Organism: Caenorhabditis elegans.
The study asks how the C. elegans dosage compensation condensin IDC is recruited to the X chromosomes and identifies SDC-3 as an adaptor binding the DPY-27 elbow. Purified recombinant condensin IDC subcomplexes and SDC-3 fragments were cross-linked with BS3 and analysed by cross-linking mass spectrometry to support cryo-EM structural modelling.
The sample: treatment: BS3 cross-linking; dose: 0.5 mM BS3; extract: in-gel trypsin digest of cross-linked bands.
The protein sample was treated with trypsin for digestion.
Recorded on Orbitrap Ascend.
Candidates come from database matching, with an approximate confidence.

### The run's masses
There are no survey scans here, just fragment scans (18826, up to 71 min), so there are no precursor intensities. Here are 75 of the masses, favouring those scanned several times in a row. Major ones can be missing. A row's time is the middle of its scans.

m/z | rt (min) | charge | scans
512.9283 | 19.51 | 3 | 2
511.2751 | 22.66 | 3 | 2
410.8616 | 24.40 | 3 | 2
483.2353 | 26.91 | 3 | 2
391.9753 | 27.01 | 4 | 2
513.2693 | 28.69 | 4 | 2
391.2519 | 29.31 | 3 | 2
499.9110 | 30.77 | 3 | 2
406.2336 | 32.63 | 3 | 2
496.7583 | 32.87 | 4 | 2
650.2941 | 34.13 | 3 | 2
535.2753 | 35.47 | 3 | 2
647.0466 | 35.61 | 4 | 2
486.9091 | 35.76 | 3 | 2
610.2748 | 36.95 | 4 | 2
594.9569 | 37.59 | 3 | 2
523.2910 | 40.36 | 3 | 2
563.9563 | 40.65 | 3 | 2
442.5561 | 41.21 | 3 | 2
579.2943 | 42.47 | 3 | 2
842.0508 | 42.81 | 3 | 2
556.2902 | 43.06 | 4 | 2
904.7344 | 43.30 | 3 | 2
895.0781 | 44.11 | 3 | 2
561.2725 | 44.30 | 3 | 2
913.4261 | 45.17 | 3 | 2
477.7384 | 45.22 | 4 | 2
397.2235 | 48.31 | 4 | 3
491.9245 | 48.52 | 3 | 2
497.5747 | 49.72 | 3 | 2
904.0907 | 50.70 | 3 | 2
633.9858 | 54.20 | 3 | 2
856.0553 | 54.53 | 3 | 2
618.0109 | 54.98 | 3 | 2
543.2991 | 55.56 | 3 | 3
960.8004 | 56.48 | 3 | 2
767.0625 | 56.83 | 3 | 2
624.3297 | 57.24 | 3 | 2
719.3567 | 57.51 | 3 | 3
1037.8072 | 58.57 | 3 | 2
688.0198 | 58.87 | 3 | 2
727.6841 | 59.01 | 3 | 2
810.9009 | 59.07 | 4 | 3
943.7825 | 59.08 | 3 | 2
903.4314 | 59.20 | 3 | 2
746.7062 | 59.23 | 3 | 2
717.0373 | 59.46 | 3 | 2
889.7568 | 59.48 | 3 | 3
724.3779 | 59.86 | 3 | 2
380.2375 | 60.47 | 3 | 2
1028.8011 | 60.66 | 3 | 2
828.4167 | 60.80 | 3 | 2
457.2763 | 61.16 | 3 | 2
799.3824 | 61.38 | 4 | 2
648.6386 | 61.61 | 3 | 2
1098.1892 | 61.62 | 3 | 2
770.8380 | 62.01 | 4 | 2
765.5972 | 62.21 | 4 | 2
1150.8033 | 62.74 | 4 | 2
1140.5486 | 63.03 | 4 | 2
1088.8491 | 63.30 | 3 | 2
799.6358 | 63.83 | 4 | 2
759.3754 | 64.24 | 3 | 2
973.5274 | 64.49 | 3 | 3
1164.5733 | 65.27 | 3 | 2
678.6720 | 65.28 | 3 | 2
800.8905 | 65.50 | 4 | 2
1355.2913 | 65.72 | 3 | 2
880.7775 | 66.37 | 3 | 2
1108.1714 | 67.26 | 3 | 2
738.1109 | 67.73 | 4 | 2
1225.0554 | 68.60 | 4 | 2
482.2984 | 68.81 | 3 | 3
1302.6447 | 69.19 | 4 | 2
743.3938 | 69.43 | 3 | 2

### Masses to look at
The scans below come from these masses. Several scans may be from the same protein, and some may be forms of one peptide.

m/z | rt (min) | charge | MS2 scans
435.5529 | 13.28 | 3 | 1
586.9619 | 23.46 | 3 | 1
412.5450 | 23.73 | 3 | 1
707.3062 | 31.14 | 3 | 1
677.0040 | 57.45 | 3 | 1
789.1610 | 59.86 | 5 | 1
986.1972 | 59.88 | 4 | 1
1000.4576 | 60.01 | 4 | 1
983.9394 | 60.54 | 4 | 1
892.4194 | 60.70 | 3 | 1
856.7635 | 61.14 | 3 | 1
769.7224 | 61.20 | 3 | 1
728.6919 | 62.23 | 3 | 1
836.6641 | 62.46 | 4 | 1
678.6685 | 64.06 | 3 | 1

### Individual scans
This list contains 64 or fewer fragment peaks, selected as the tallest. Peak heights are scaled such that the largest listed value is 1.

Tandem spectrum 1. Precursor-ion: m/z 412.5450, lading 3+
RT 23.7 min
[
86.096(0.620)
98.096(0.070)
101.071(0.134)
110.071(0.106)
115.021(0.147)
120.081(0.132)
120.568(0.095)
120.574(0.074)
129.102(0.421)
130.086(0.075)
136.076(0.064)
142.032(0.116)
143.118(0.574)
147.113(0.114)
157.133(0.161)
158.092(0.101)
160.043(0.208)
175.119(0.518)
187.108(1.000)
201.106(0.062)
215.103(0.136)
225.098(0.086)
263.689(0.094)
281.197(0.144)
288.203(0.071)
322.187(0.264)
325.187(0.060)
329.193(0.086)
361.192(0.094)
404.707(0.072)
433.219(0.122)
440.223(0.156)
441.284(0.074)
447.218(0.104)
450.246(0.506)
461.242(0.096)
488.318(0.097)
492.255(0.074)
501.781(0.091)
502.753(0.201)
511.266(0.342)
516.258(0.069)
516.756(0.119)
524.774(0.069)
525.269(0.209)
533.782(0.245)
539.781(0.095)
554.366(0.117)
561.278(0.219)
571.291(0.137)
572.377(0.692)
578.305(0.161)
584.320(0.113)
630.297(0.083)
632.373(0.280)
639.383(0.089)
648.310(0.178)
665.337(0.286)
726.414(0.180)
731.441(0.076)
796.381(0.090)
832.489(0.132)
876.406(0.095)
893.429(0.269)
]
Peptide: DVKPMSQQFR (0.99)
Identified fragments:
101.071	imm. Q
120.081	imm. F
158.092	y1-NH3
175.119	y1
187.108	a2
215.103	b2
322.187	y2
325.187	b3-H2O
433.219	y3-NH3
447.218	y7++
450.246	y3
502.753	y8-NH3++
511.266	y8++
561.278	y4-NH3
571.291	b5
578.305	y4
648.310	y5-NH3
665.337	y5
796.381	y6
876.406	y7-NH3
893.429	y7

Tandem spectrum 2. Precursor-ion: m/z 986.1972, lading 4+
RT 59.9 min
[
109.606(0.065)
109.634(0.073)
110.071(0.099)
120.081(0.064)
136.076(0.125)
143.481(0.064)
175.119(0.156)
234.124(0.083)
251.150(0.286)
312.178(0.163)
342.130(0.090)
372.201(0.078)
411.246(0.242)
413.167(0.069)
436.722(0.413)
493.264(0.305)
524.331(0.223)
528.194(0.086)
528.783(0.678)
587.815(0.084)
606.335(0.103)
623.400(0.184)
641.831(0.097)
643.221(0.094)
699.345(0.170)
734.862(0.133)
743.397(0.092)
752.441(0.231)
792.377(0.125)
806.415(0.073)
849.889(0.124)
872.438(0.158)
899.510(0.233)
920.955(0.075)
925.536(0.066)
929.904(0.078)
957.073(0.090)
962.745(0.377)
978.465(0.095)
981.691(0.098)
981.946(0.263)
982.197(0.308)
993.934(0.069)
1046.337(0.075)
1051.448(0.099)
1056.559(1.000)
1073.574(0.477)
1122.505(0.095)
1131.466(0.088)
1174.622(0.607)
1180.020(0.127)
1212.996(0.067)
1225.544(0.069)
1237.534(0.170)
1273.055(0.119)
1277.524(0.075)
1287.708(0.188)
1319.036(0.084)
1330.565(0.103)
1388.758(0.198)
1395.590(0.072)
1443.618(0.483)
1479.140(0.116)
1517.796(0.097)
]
Peptide: LHQNLHELAPEDADDC(+57.02)QDC(+57.02)YETLTSSFEVIVHR (0.99)
Identified fragments:
110.071	imm. H
120.081	imm. F
136.076	imm. Y
175.119	y1
251.150	b2
312.178	y2
342.130	int(PED)
372.201	b6++
411.246	y3
413.167	int(APED)
436.722	b7++
493.264	b8++
524.331	y4
528.194	int(PEDAD)
528.783	b9++
587.815	y10++
606.335	b5
623.400	y5
641.831	b11++
643.221	int(PEDADD)
699.345	b12++
734.862	b13++
743.397	b6
752.441	y6
792.377	b14++
849.889	b15++
872.438	b7
899.510	y7
920.955	y15++
929.904	b16++
957.073	b24+++
962.745	y24+++
978.465	y16++
981.691	parent-H2O++++
981.946	parent-NH3++++
982.197	parent-NH3++++ isotope
993.934	b17++
1051.448	b18++
1056.559	b9
1073.574	y9
1122.505	y18++
1131.466	b19++
1174.622	y10
1180.020	y19++
1212.996	b20++
1237.534	y20++
1273.055	y21++
1277.524	b21++
1287.708	y11
1319.036	b22-H2O++
1330.565	y22++
1388.758	y12
1443.618	y24++
1479.140	y25++
1517.796	y13

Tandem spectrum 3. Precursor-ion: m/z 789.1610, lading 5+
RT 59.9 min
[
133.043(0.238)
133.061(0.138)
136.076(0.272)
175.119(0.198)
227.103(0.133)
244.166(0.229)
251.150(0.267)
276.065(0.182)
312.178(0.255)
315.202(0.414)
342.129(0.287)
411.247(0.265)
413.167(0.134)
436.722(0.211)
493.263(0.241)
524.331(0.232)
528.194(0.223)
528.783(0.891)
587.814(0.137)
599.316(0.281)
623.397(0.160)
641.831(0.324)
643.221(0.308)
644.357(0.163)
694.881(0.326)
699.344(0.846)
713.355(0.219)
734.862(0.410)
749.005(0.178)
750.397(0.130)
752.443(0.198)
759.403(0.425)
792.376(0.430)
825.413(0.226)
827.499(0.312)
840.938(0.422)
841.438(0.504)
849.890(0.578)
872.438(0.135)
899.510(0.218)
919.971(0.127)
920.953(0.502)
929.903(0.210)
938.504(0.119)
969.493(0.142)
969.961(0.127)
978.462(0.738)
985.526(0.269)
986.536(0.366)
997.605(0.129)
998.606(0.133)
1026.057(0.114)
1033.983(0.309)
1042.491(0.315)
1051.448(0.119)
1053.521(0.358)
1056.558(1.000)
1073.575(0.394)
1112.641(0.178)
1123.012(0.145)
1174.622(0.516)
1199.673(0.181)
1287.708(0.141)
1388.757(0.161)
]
Same neutral mass as scan 2, at another charge and at about the same time. The peaks in common include that scan's y7, y9, y10, y10++, y11, y12, y15++ and y16++.
Peptide: LHQNLHELAPEDADDC(+57.02)QDC(+57.02)YETLTSSFEVIVHR (0.99)
Identified fragments:
133.043	imm. C(cam)
136.076	imm. Y
175.119	y1
227.103	int(PE)
251.150	b2
276.065	int(DC(+57.02))
312.178	y2
342.129	int(PED)
411.247	y3
413.167	int(APED)
436.722	b7++
493.263	b8++
524.331	y4
528.194	int(PEDAD)
528.783	b9++
587.814	y10++
623.397	y5
641.831	b11++
643.221	int(PEDADD)
644.357	y11++
694.881	y12++
699.344	b12++
734.862	b13++
750.397	y13-H2O++
752.443	y6
759.403	y13++
792.376	b14++
840.938	y14++
841.438	y14++ isotope
849.890	b15++
872.438	b7
899.510	y7
920.953	y15++
929.903	b16++
978.462	y16++
985.526	b8
986.536	y8
1033.983	y17-NH3++
1042.491	y17++
1051.448	b18++
1056.558	b9
1073.575	y9
1174.622	y10
1287.708	y11
1388.757	y12

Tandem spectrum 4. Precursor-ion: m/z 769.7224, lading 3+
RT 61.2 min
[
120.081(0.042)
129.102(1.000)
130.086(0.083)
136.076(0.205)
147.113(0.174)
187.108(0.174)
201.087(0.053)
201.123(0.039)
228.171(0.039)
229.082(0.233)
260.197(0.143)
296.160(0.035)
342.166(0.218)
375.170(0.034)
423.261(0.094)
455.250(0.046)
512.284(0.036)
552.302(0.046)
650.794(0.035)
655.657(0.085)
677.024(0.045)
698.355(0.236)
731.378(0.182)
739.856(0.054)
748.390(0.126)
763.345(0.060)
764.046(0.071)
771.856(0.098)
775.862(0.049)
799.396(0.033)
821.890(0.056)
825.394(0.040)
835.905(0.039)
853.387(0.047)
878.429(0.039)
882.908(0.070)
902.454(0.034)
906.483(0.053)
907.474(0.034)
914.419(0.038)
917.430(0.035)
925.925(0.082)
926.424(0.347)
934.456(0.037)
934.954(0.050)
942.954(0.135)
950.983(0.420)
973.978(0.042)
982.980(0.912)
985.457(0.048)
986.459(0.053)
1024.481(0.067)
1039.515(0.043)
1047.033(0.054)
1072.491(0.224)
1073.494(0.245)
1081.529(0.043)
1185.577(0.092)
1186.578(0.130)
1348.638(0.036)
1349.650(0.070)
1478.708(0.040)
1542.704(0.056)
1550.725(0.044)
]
Peptide: DVKPM(+15.99)SQQFRDFFIEYLK (0.99)
Identified fragments:
120.081	imm. F
129.102	y1-H2O
130.086	y1-NH3
136.076	imm. Y
147.113	y1
187.108	a2
260.197	y2
423.261	y3
552.302	y4
655.657	y15+++
698.355	y16+++
731.378	y17+++
748.390	parent-CH4SO+++
764.046	parent-NH3+++
821.890	b13++
878.429	b14++
902.454	y14-CH4SO++
934.456	y14++
934.954	y14++ isotope
942.954	b15++
950.983	y15-CH4SO++
973.978	y15-H2O++
982.980	y15++
1024.481	b16++
1047.033	y16++
1348.638	b11

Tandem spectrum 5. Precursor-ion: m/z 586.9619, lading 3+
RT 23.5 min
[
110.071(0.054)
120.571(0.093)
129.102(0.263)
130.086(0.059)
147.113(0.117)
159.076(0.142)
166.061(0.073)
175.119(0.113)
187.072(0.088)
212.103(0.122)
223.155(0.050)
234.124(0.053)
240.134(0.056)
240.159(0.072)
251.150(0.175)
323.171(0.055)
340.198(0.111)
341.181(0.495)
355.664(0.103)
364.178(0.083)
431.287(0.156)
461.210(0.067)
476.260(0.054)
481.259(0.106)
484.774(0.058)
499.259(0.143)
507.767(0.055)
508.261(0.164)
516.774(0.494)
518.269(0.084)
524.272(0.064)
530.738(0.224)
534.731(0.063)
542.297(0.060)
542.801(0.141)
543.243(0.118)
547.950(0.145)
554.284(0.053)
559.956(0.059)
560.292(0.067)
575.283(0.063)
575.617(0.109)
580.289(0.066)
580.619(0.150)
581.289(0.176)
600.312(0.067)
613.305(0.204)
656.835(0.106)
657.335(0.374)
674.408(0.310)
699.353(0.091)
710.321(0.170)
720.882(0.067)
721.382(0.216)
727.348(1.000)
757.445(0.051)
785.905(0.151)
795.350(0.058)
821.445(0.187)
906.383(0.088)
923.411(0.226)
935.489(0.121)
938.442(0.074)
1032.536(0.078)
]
Peptide: no peptide assigned

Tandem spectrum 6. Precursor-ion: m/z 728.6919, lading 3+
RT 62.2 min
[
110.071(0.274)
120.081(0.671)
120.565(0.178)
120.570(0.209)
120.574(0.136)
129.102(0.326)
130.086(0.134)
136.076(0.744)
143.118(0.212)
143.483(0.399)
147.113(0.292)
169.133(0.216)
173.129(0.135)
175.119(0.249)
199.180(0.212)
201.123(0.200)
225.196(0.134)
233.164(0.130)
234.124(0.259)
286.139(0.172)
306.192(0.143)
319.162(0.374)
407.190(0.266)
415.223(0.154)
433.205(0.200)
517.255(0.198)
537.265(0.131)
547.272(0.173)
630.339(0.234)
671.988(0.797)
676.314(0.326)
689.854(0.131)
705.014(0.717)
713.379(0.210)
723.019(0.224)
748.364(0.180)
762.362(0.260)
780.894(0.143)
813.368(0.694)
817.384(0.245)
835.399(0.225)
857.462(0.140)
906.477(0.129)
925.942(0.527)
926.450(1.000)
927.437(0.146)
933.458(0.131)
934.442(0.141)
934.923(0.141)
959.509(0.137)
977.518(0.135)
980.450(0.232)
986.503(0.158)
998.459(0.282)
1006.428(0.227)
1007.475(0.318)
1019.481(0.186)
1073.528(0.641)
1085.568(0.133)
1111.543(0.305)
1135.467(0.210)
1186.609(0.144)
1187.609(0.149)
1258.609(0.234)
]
Peptide: unidentified

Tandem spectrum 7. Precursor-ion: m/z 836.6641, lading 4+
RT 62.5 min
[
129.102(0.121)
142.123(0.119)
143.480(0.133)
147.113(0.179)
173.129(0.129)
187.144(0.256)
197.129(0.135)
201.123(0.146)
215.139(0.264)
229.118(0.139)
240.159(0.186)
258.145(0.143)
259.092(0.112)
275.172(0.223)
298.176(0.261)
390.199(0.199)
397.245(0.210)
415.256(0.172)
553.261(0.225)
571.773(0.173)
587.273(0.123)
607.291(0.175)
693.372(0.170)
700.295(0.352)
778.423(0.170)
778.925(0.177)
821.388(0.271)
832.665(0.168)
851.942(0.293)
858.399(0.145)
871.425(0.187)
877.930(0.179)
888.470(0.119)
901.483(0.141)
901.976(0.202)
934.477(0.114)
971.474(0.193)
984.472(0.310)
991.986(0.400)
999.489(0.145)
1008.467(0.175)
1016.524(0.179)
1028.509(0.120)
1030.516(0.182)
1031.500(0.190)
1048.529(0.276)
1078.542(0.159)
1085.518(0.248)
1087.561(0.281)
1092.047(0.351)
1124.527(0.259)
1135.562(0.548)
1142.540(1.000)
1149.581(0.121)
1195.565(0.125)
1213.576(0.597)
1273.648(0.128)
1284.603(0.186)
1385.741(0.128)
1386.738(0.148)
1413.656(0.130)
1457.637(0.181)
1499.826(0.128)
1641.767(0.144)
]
Peptide: MEAMIEKAGLSSIDLLALDEDVQGQVSESHK (0.90)
Identified fragments:
129.102	y1-H2O
147.113	y1
258.145	int(GLS)
587.273	y5
607.291	y11++
821.388	y15++
851.942	b16++
871.425	y8
877.930	y16++
934.477	y17++
991.986	y18++
999.489	y9
1028.509	y29+++
1048.529	y19++
1092.047	y20++
1135.562	y21++
1195.565	y11-H2O
1213.576	y11
1457.637	y13
1641.767	y15

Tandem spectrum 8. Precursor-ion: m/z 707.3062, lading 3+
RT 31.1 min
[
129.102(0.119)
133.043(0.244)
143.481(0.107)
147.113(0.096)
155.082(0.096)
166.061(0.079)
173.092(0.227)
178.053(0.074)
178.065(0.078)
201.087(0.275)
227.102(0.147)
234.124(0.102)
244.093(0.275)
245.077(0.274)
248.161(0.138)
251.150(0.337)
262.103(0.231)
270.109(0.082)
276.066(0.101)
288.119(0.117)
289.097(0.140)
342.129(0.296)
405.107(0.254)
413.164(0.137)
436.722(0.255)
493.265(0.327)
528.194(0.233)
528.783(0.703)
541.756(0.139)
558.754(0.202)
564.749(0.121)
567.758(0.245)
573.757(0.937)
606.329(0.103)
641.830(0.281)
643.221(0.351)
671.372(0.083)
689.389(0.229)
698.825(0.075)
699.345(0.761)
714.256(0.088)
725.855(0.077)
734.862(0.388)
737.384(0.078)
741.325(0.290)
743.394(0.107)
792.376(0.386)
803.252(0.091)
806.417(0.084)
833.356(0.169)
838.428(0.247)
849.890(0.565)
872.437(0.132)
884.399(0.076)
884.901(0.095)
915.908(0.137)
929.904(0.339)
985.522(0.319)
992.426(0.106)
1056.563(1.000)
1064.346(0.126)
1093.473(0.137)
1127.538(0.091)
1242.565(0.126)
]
Compared with scan 2, the neutral mass is about 1821.86 Da lighter. Recurring here: that scan's b9, b9++, b11++, b12++, b13++, b14++, b15++ and b16++.
Peptide: LHQNLHELAPEDADDC(+57.02)QD (0.99)
Identified fragments:
133.043	imm. C(cam)
227.102	int(PE)
244.093	y2-H2O
245.077	y2-NH3
251.150	b2
262.103	y2
276.066	int(DC(+57.02))
289.097	int(C(+57.02)Q)
342.129	int(PED)
405.107	y3-NH3
413.164	int(APED)
436.722	b7++
493.265	b8++
528.194	int(PEDAD)
528.783	b9++
641.830	b11++
643.221	int(PEDADD)
699.345	b12++
725.855	b13-H2O++
734.862	b13++
743.394	b6
792.376	b14++
849.890	b15++
872.437	b7
929.904	b16++
985.522	b8
1056.563	b9
1064.346	y9

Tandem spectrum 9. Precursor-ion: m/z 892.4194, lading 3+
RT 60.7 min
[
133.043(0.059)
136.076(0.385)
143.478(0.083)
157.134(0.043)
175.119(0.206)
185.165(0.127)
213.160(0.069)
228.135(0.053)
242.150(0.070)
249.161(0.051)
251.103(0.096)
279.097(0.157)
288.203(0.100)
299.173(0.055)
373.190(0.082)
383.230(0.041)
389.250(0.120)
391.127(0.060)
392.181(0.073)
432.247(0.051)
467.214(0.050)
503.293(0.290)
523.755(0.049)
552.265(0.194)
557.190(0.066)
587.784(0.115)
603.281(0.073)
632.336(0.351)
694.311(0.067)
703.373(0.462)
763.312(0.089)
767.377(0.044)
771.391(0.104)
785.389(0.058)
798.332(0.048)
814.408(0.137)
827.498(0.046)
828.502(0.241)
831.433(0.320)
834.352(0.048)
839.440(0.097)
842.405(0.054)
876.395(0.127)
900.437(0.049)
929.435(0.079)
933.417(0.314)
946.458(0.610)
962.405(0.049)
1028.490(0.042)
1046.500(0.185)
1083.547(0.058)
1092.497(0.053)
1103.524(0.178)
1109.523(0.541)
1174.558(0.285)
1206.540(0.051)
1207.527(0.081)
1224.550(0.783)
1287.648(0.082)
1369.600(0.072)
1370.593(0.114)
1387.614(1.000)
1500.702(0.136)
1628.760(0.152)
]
Peptide: unassigned
A peptide near this m/z would explain some peaks: VLC(+57.02)TEC(+57.02)IGIGAIYDYDQAENTLR (3+, m/z 892.09): y1 175.119, b2 213.160, y2 288.203, b3 373.190, y3 389.250, y4 503.293, b5 603.281, y5 632.336, y6 703.373, b6 763.312, y7 831.433, b7 876.395, b8 933.417, y8 946.458, b9 1046.500, b10 1103.524, y9 1109.523, b11 1174.558, y10 1224.550, b12 1287.648, y11 1387.614, y12 1500.702, y14 1628.760

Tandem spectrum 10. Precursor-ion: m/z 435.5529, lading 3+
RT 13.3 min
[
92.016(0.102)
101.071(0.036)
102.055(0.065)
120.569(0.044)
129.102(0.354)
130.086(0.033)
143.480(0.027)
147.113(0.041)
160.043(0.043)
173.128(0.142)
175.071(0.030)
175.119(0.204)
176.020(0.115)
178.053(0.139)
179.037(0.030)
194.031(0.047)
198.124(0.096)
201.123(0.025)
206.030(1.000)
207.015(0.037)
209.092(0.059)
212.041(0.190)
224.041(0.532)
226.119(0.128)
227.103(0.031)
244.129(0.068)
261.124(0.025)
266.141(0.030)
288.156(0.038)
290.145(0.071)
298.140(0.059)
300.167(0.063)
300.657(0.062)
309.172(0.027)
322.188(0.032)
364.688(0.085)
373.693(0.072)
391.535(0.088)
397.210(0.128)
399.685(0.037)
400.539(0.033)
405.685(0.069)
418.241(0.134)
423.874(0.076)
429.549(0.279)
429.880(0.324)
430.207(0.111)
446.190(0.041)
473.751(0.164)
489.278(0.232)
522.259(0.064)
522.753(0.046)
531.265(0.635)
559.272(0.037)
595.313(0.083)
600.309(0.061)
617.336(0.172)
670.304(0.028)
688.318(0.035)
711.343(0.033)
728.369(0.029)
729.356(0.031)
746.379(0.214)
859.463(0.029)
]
Peptide: not identified

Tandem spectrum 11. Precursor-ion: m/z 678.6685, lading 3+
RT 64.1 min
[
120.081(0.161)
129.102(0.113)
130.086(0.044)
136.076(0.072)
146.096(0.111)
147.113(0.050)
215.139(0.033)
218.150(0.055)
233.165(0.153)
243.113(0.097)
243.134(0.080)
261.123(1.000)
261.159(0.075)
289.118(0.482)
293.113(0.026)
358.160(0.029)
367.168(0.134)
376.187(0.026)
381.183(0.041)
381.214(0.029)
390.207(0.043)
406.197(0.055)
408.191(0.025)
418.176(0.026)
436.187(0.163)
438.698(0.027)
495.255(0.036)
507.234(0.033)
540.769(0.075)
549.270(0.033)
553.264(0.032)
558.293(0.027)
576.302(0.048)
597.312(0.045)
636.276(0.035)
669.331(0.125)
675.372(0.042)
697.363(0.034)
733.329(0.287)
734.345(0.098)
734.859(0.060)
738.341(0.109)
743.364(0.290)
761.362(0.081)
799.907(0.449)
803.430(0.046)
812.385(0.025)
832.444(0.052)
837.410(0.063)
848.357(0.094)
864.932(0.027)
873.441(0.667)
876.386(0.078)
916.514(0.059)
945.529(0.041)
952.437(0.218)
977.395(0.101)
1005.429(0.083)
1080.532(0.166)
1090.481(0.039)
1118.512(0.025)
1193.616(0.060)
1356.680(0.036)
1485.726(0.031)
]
Peptide: (+26.02)-DFFIEYLKDVNENYAK (0.75) or other (0.25)
Identified fragments:
120.081	imm. F
129.102	y1-H2O
130.086	y1-NH3
136.076	imm. Y
147.113	y1
215.139	int(IE-CO)
218.150	y2
233.165	int(FI-CO)
243.134	int(IE)
261.123	a2
261.159	int(FI)
289.118	b2
293.113	int(EY)
381.214	y3
406.197	int(IEY)
408.191	a3
418.176	b3-H2O
436.187	b3
495.255	y4
540.769	y9++
549.270	b4
553.264	int(FIEY)
597.312	y10++
738.341	y6
743.364	y12++
761.362	b12-H2O++
799.907	y13++
837.410	y7
864.932	y14-NH3++
873.441	y14++
952.437	y8
1080.532	y9
1193.616	y10
1356.680	y11
1485.726	y12

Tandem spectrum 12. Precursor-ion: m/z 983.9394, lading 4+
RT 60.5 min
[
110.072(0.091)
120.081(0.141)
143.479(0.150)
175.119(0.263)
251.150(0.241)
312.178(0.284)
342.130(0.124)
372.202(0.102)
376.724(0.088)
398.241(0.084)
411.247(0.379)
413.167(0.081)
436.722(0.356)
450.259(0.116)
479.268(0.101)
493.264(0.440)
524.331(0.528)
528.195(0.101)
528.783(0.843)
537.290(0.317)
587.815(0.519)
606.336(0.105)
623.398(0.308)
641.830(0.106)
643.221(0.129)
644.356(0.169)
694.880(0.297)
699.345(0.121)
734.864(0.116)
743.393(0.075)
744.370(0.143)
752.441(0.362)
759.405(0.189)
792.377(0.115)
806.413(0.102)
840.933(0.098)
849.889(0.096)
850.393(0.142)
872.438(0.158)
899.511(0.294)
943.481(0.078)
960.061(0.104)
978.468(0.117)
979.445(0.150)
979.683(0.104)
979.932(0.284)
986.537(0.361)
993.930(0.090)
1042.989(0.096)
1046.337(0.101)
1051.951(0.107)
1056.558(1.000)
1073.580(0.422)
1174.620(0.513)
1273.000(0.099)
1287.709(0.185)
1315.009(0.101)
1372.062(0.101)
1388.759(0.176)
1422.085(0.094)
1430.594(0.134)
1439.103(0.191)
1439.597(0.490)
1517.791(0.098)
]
Compared with scan 2, this peptide measures about 9.03 Da lighter. The peaks in common include scan 2's y6, y7, y9, y10, y10++, y11, y12 and y13. Moved by the same mass, divided by the ion's charge: scan 2's b21++ to 1273.000, y24++ to 1439.103.
Peptide: LHQNLHELAPEDADDC(+57.02)QDC(+47.98)YETLTSSFEVIVHR (0.85) or other (0.15)
Identified fragments:
110.072	imm. H
120.081	imm. F
175.119	y1
251.150	b2
312.178	y2
342.130	int(PED)
372.202	b6++
376.724	y6++
411.247	y3
413.167	int(APED)
436.722	b7++
450.259	y7++
493.264	b8++
524.331	y4
528.195	int(PEDAD)
528.783	b9++
537.290	y9++
587.815	y10++
606.336	b5
623.398	y5
641.830	b11++
643.221	int(PEDADD)
644.356	y11++
694.880	y12++
699.345	b12++
734.864	b13++
743.393	b6
752.441	y6
759.405	y13++
792.377	b14++
840.933	y14++
849.889	b15++
850.393	b15++ isotope
872.438	b7
899.511	y7
979.445	parent-H2O++++
979.683	parent-NH3++++
979.932	parent-NH3++++ isotope
986.537	y8
993.930	b17++
1056.558	b9
1073.580	y9
1174.620	y10
1273.000	b21++
1287.709	y11
1315.009	b22-NH3++
1388.759	y12
1422.085	b24-NH3++
1430.594	b24++
1439.103	y24++
1439.597	y24++ isotope
1517.791	y13

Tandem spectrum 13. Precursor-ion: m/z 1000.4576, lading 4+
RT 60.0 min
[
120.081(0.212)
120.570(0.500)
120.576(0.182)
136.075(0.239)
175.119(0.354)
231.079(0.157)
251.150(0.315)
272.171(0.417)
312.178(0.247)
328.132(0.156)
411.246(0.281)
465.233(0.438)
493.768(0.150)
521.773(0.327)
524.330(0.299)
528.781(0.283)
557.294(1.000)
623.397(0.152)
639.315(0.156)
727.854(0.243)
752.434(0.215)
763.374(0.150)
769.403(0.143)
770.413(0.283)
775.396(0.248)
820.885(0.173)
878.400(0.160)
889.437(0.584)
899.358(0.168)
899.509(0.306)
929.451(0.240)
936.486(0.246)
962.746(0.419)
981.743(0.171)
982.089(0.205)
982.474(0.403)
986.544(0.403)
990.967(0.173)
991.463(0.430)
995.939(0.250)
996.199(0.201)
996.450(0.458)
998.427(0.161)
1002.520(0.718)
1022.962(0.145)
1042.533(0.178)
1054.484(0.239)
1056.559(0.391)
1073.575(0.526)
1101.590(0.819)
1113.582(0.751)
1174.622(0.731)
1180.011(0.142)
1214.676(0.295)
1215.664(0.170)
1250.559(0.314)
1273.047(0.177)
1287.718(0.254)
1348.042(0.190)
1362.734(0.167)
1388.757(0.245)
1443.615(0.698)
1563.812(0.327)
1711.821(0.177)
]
Peptide: LHQNLH(+57.02)ELAPEDADDC(+57.02)QDC(+57.02)YETLTSSFEVIVHR (0.50) or LHQNLHE(+57.02)LAPEDADDC(+57.02)QDC(+57.02)YETLTSSFEVIVHR (0.20) or other (0.30)
These differ only in where the modification sits.
Identified fragments, taking the likeliest candidate:
120.081	imm. F
136.075	imm. Y
175.119	y1
251.150	b2
312.178	y2
411.246	y3
465.233	b7++
493.768	y8++
521.773	b8++
524.330	y4
528.781	y9-NH3++
557.294	b9++
623.397	y5
727.854	b12++
752.434	y6
763.374	b13++
820.885	b14++
878.400	b15++
899.509	y7
929.451	b7
962.746	y24+++
986.544	y8
995.939	parent-H2O++++
996.199	parent-NH3++++
996.450	parent-NH3++++ isotope
1042.533	b8
1056.559	y9-NH3
1073.575	y9
1113.582	b9
1174.622	y10
1180.011	y19++
1273.047	y21++
1287.718	y11
1348.042	b22-NH3++
1388.757	y12
1443.615	y24++

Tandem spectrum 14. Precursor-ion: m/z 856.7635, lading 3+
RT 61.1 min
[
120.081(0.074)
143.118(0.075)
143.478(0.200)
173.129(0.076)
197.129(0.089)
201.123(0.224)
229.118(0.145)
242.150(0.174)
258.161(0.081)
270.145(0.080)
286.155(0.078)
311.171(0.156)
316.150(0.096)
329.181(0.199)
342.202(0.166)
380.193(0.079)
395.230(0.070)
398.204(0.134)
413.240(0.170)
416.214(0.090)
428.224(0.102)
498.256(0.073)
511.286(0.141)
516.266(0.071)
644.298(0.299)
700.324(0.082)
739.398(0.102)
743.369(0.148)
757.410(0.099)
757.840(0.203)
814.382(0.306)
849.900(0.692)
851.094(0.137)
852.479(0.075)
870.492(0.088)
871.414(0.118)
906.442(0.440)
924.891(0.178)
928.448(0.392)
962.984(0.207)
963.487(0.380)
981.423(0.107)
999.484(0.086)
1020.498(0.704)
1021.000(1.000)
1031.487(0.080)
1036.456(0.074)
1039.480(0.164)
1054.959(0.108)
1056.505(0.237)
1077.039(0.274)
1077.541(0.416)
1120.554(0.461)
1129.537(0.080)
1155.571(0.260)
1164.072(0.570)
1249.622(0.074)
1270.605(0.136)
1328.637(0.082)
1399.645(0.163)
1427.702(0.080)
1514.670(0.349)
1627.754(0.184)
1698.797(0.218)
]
Peptide: AGLSSIDLLALDEDVQGQVSESH(+57.02)K (0.65) or AGLSSIDLLALDEDVQGQVSESHK(+57.02) (0.05) or other (0.30)
These differ only in where the modification sits.
Identified fragments, taking the likeliest candidate:
173.129	int(LS-CO)
201.123	int(LS)
229.118	int(ID)
242.150	b3
311.171	b4-H2O
316.150	int(SID)
329.181	b4
342.202	int(IDL)
398.204	b5-H2O
413.240	int(DLLA)
416.214	b5
428.224	y3
511.286	b6-H2O
644.298	y5
700.324	y12++
739.398	b8-H2O
743.369	y6
757.410	b8
757.840	y13++
814.382	y14++
849.900	y15++
851.094	parent-NH3+++
852.479	b9-H2O
870.492	b9
906.442	y16++
928.448	y8
962.984	y17++
963.487	y17++ isotope
1020.498	y18++
1021.000	y18++ isotope
1039.480	y9-NH3
1056.505	y9
1077.039	y19++
1077.541	y19++ isotope
1120.554	y20++
1155.571	y10
1164.072	y21++
1270.605	y11
1399.645	y12
1514.670	y13
1627.754	y14
1698.797	y15

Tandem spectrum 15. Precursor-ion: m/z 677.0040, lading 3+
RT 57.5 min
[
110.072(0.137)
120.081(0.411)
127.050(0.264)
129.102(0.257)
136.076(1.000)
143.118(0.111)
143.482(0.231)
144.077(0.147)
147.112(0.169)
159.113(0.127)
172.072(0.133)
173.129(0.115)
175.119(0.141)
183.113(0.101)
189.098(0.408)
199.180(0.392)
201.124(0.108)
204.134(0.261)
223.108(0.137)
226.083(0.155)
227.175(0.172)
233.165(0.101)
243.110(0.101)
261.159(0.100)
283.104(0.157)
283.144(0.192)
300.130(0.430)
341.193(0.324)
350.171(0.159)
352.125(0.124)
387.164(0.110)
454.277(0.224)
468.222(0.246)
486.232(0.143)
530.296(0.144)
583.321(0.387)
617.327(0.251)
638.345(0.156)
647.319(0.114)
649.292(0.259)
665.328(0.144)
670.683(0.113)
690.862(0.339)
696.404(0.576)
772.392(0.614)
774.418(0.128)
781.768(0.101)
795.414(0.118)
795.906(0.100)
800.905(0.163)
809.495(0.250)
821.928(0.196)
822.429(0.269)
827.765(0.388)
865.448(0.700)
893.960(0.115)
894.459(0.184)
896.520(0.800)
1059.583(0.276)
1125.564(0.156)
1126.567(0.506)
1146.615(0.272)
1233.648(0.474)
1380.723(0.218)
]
Peptide: (+57.02)-NQSVYFSSYSLLELHGK (0.85) or other (0.15)
Identified fragments:
110.072	imm. H
120.081	imm. F
129.102	y1-H2O
136.076	imm. Y
144.077	a1
147.112	y1
172.072	b1
173.129	int(SL-CO)
183.113	int(SL-H2O)
199.180	int(LL-CO)
201.124	int(SL)
204.134	y2
227.175	int(LL)
283.104	b2-NH3
300.130	b2
341.193	y3
350.171	int(SVY)
387.164	b3
454.277	y4
468.222	b4-H2O
486.232	b4
530.296	y9++
583.321	y5
617.327	y11++
649.292	b5
690.862	y12++
696.404	y6
772.392	y13++
809.495	y7
821.928	y14++
822.429	y14++ isotope
865.448	y15++
896.520	y8
1059.583	y9
1146.615	y10
1233.648	y11
1380.723	y12

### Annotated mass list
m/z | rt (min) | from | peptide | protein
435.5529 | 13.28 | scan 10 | unlabelled | -
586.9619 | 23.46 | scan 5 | unlabelled | -
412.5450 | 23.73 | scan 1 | DVKPMSQQFR | sdc-3
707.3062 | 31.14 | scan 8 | LHQNLHELAPEDADDC(+57.02)QD | sdc-3
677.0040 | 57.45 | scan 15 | (+57.02)-NQSVYFSSYSLLELHGK | sdc-3
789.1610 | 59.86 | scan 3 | LHQNLHELAPEDADDC(+57.02)QDC(+57.02)YETLTSSFEVIVHR | sdc-3
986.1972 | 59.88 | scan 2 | LHQNLHELAPEDADDC(+57.02)QDC(+57.02)YETLTSSFEVIVHR | sdc-3
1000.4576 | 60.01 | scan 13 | LHQNLH(+57.02)ELAPEDADDC(+57.02)QDC(+57.02)YETLTSSFEVIVHR (only a guess) | sdc-3, if the peptide is right
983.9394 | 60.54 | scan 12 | LHQNLHELAPEDADDC(+57.02)QDC(+47.98)YETLTSSFEVIVHR | sdc-3
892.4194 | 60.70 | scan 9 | unlabelled | -
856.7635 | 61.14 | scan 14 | AGLSSIDLLALDEDVQGQVSESH(+57.02)K (uncertain) | sdc-3, if the peptide is right
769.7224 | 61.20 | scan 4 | DVKPM(+15.99)SQQFRDFFIEYLK | sdc-3
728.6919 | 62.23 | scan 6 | unlabelled | -
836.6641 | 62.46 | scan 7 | MEAMIEKAGLSSIDLLALDEDVQGQVSESHK | sdc-3
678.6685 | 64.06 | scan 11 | (+26.02)-DFFIEYLKDVNENYAK (uncertain) | sdc-3, if the peptide is right

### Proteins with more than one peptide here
- Scans 1, 2, 3, 4, 7, 8, 12 and 15: 6 peptides of Zinc finger protein sdc-3 (sdc-3, P34706). These scans cover residues 2009-2026, 2047-2077 and 2087-2136 of its 2150 residues. Scans 11, 13 and 14 may belong here too.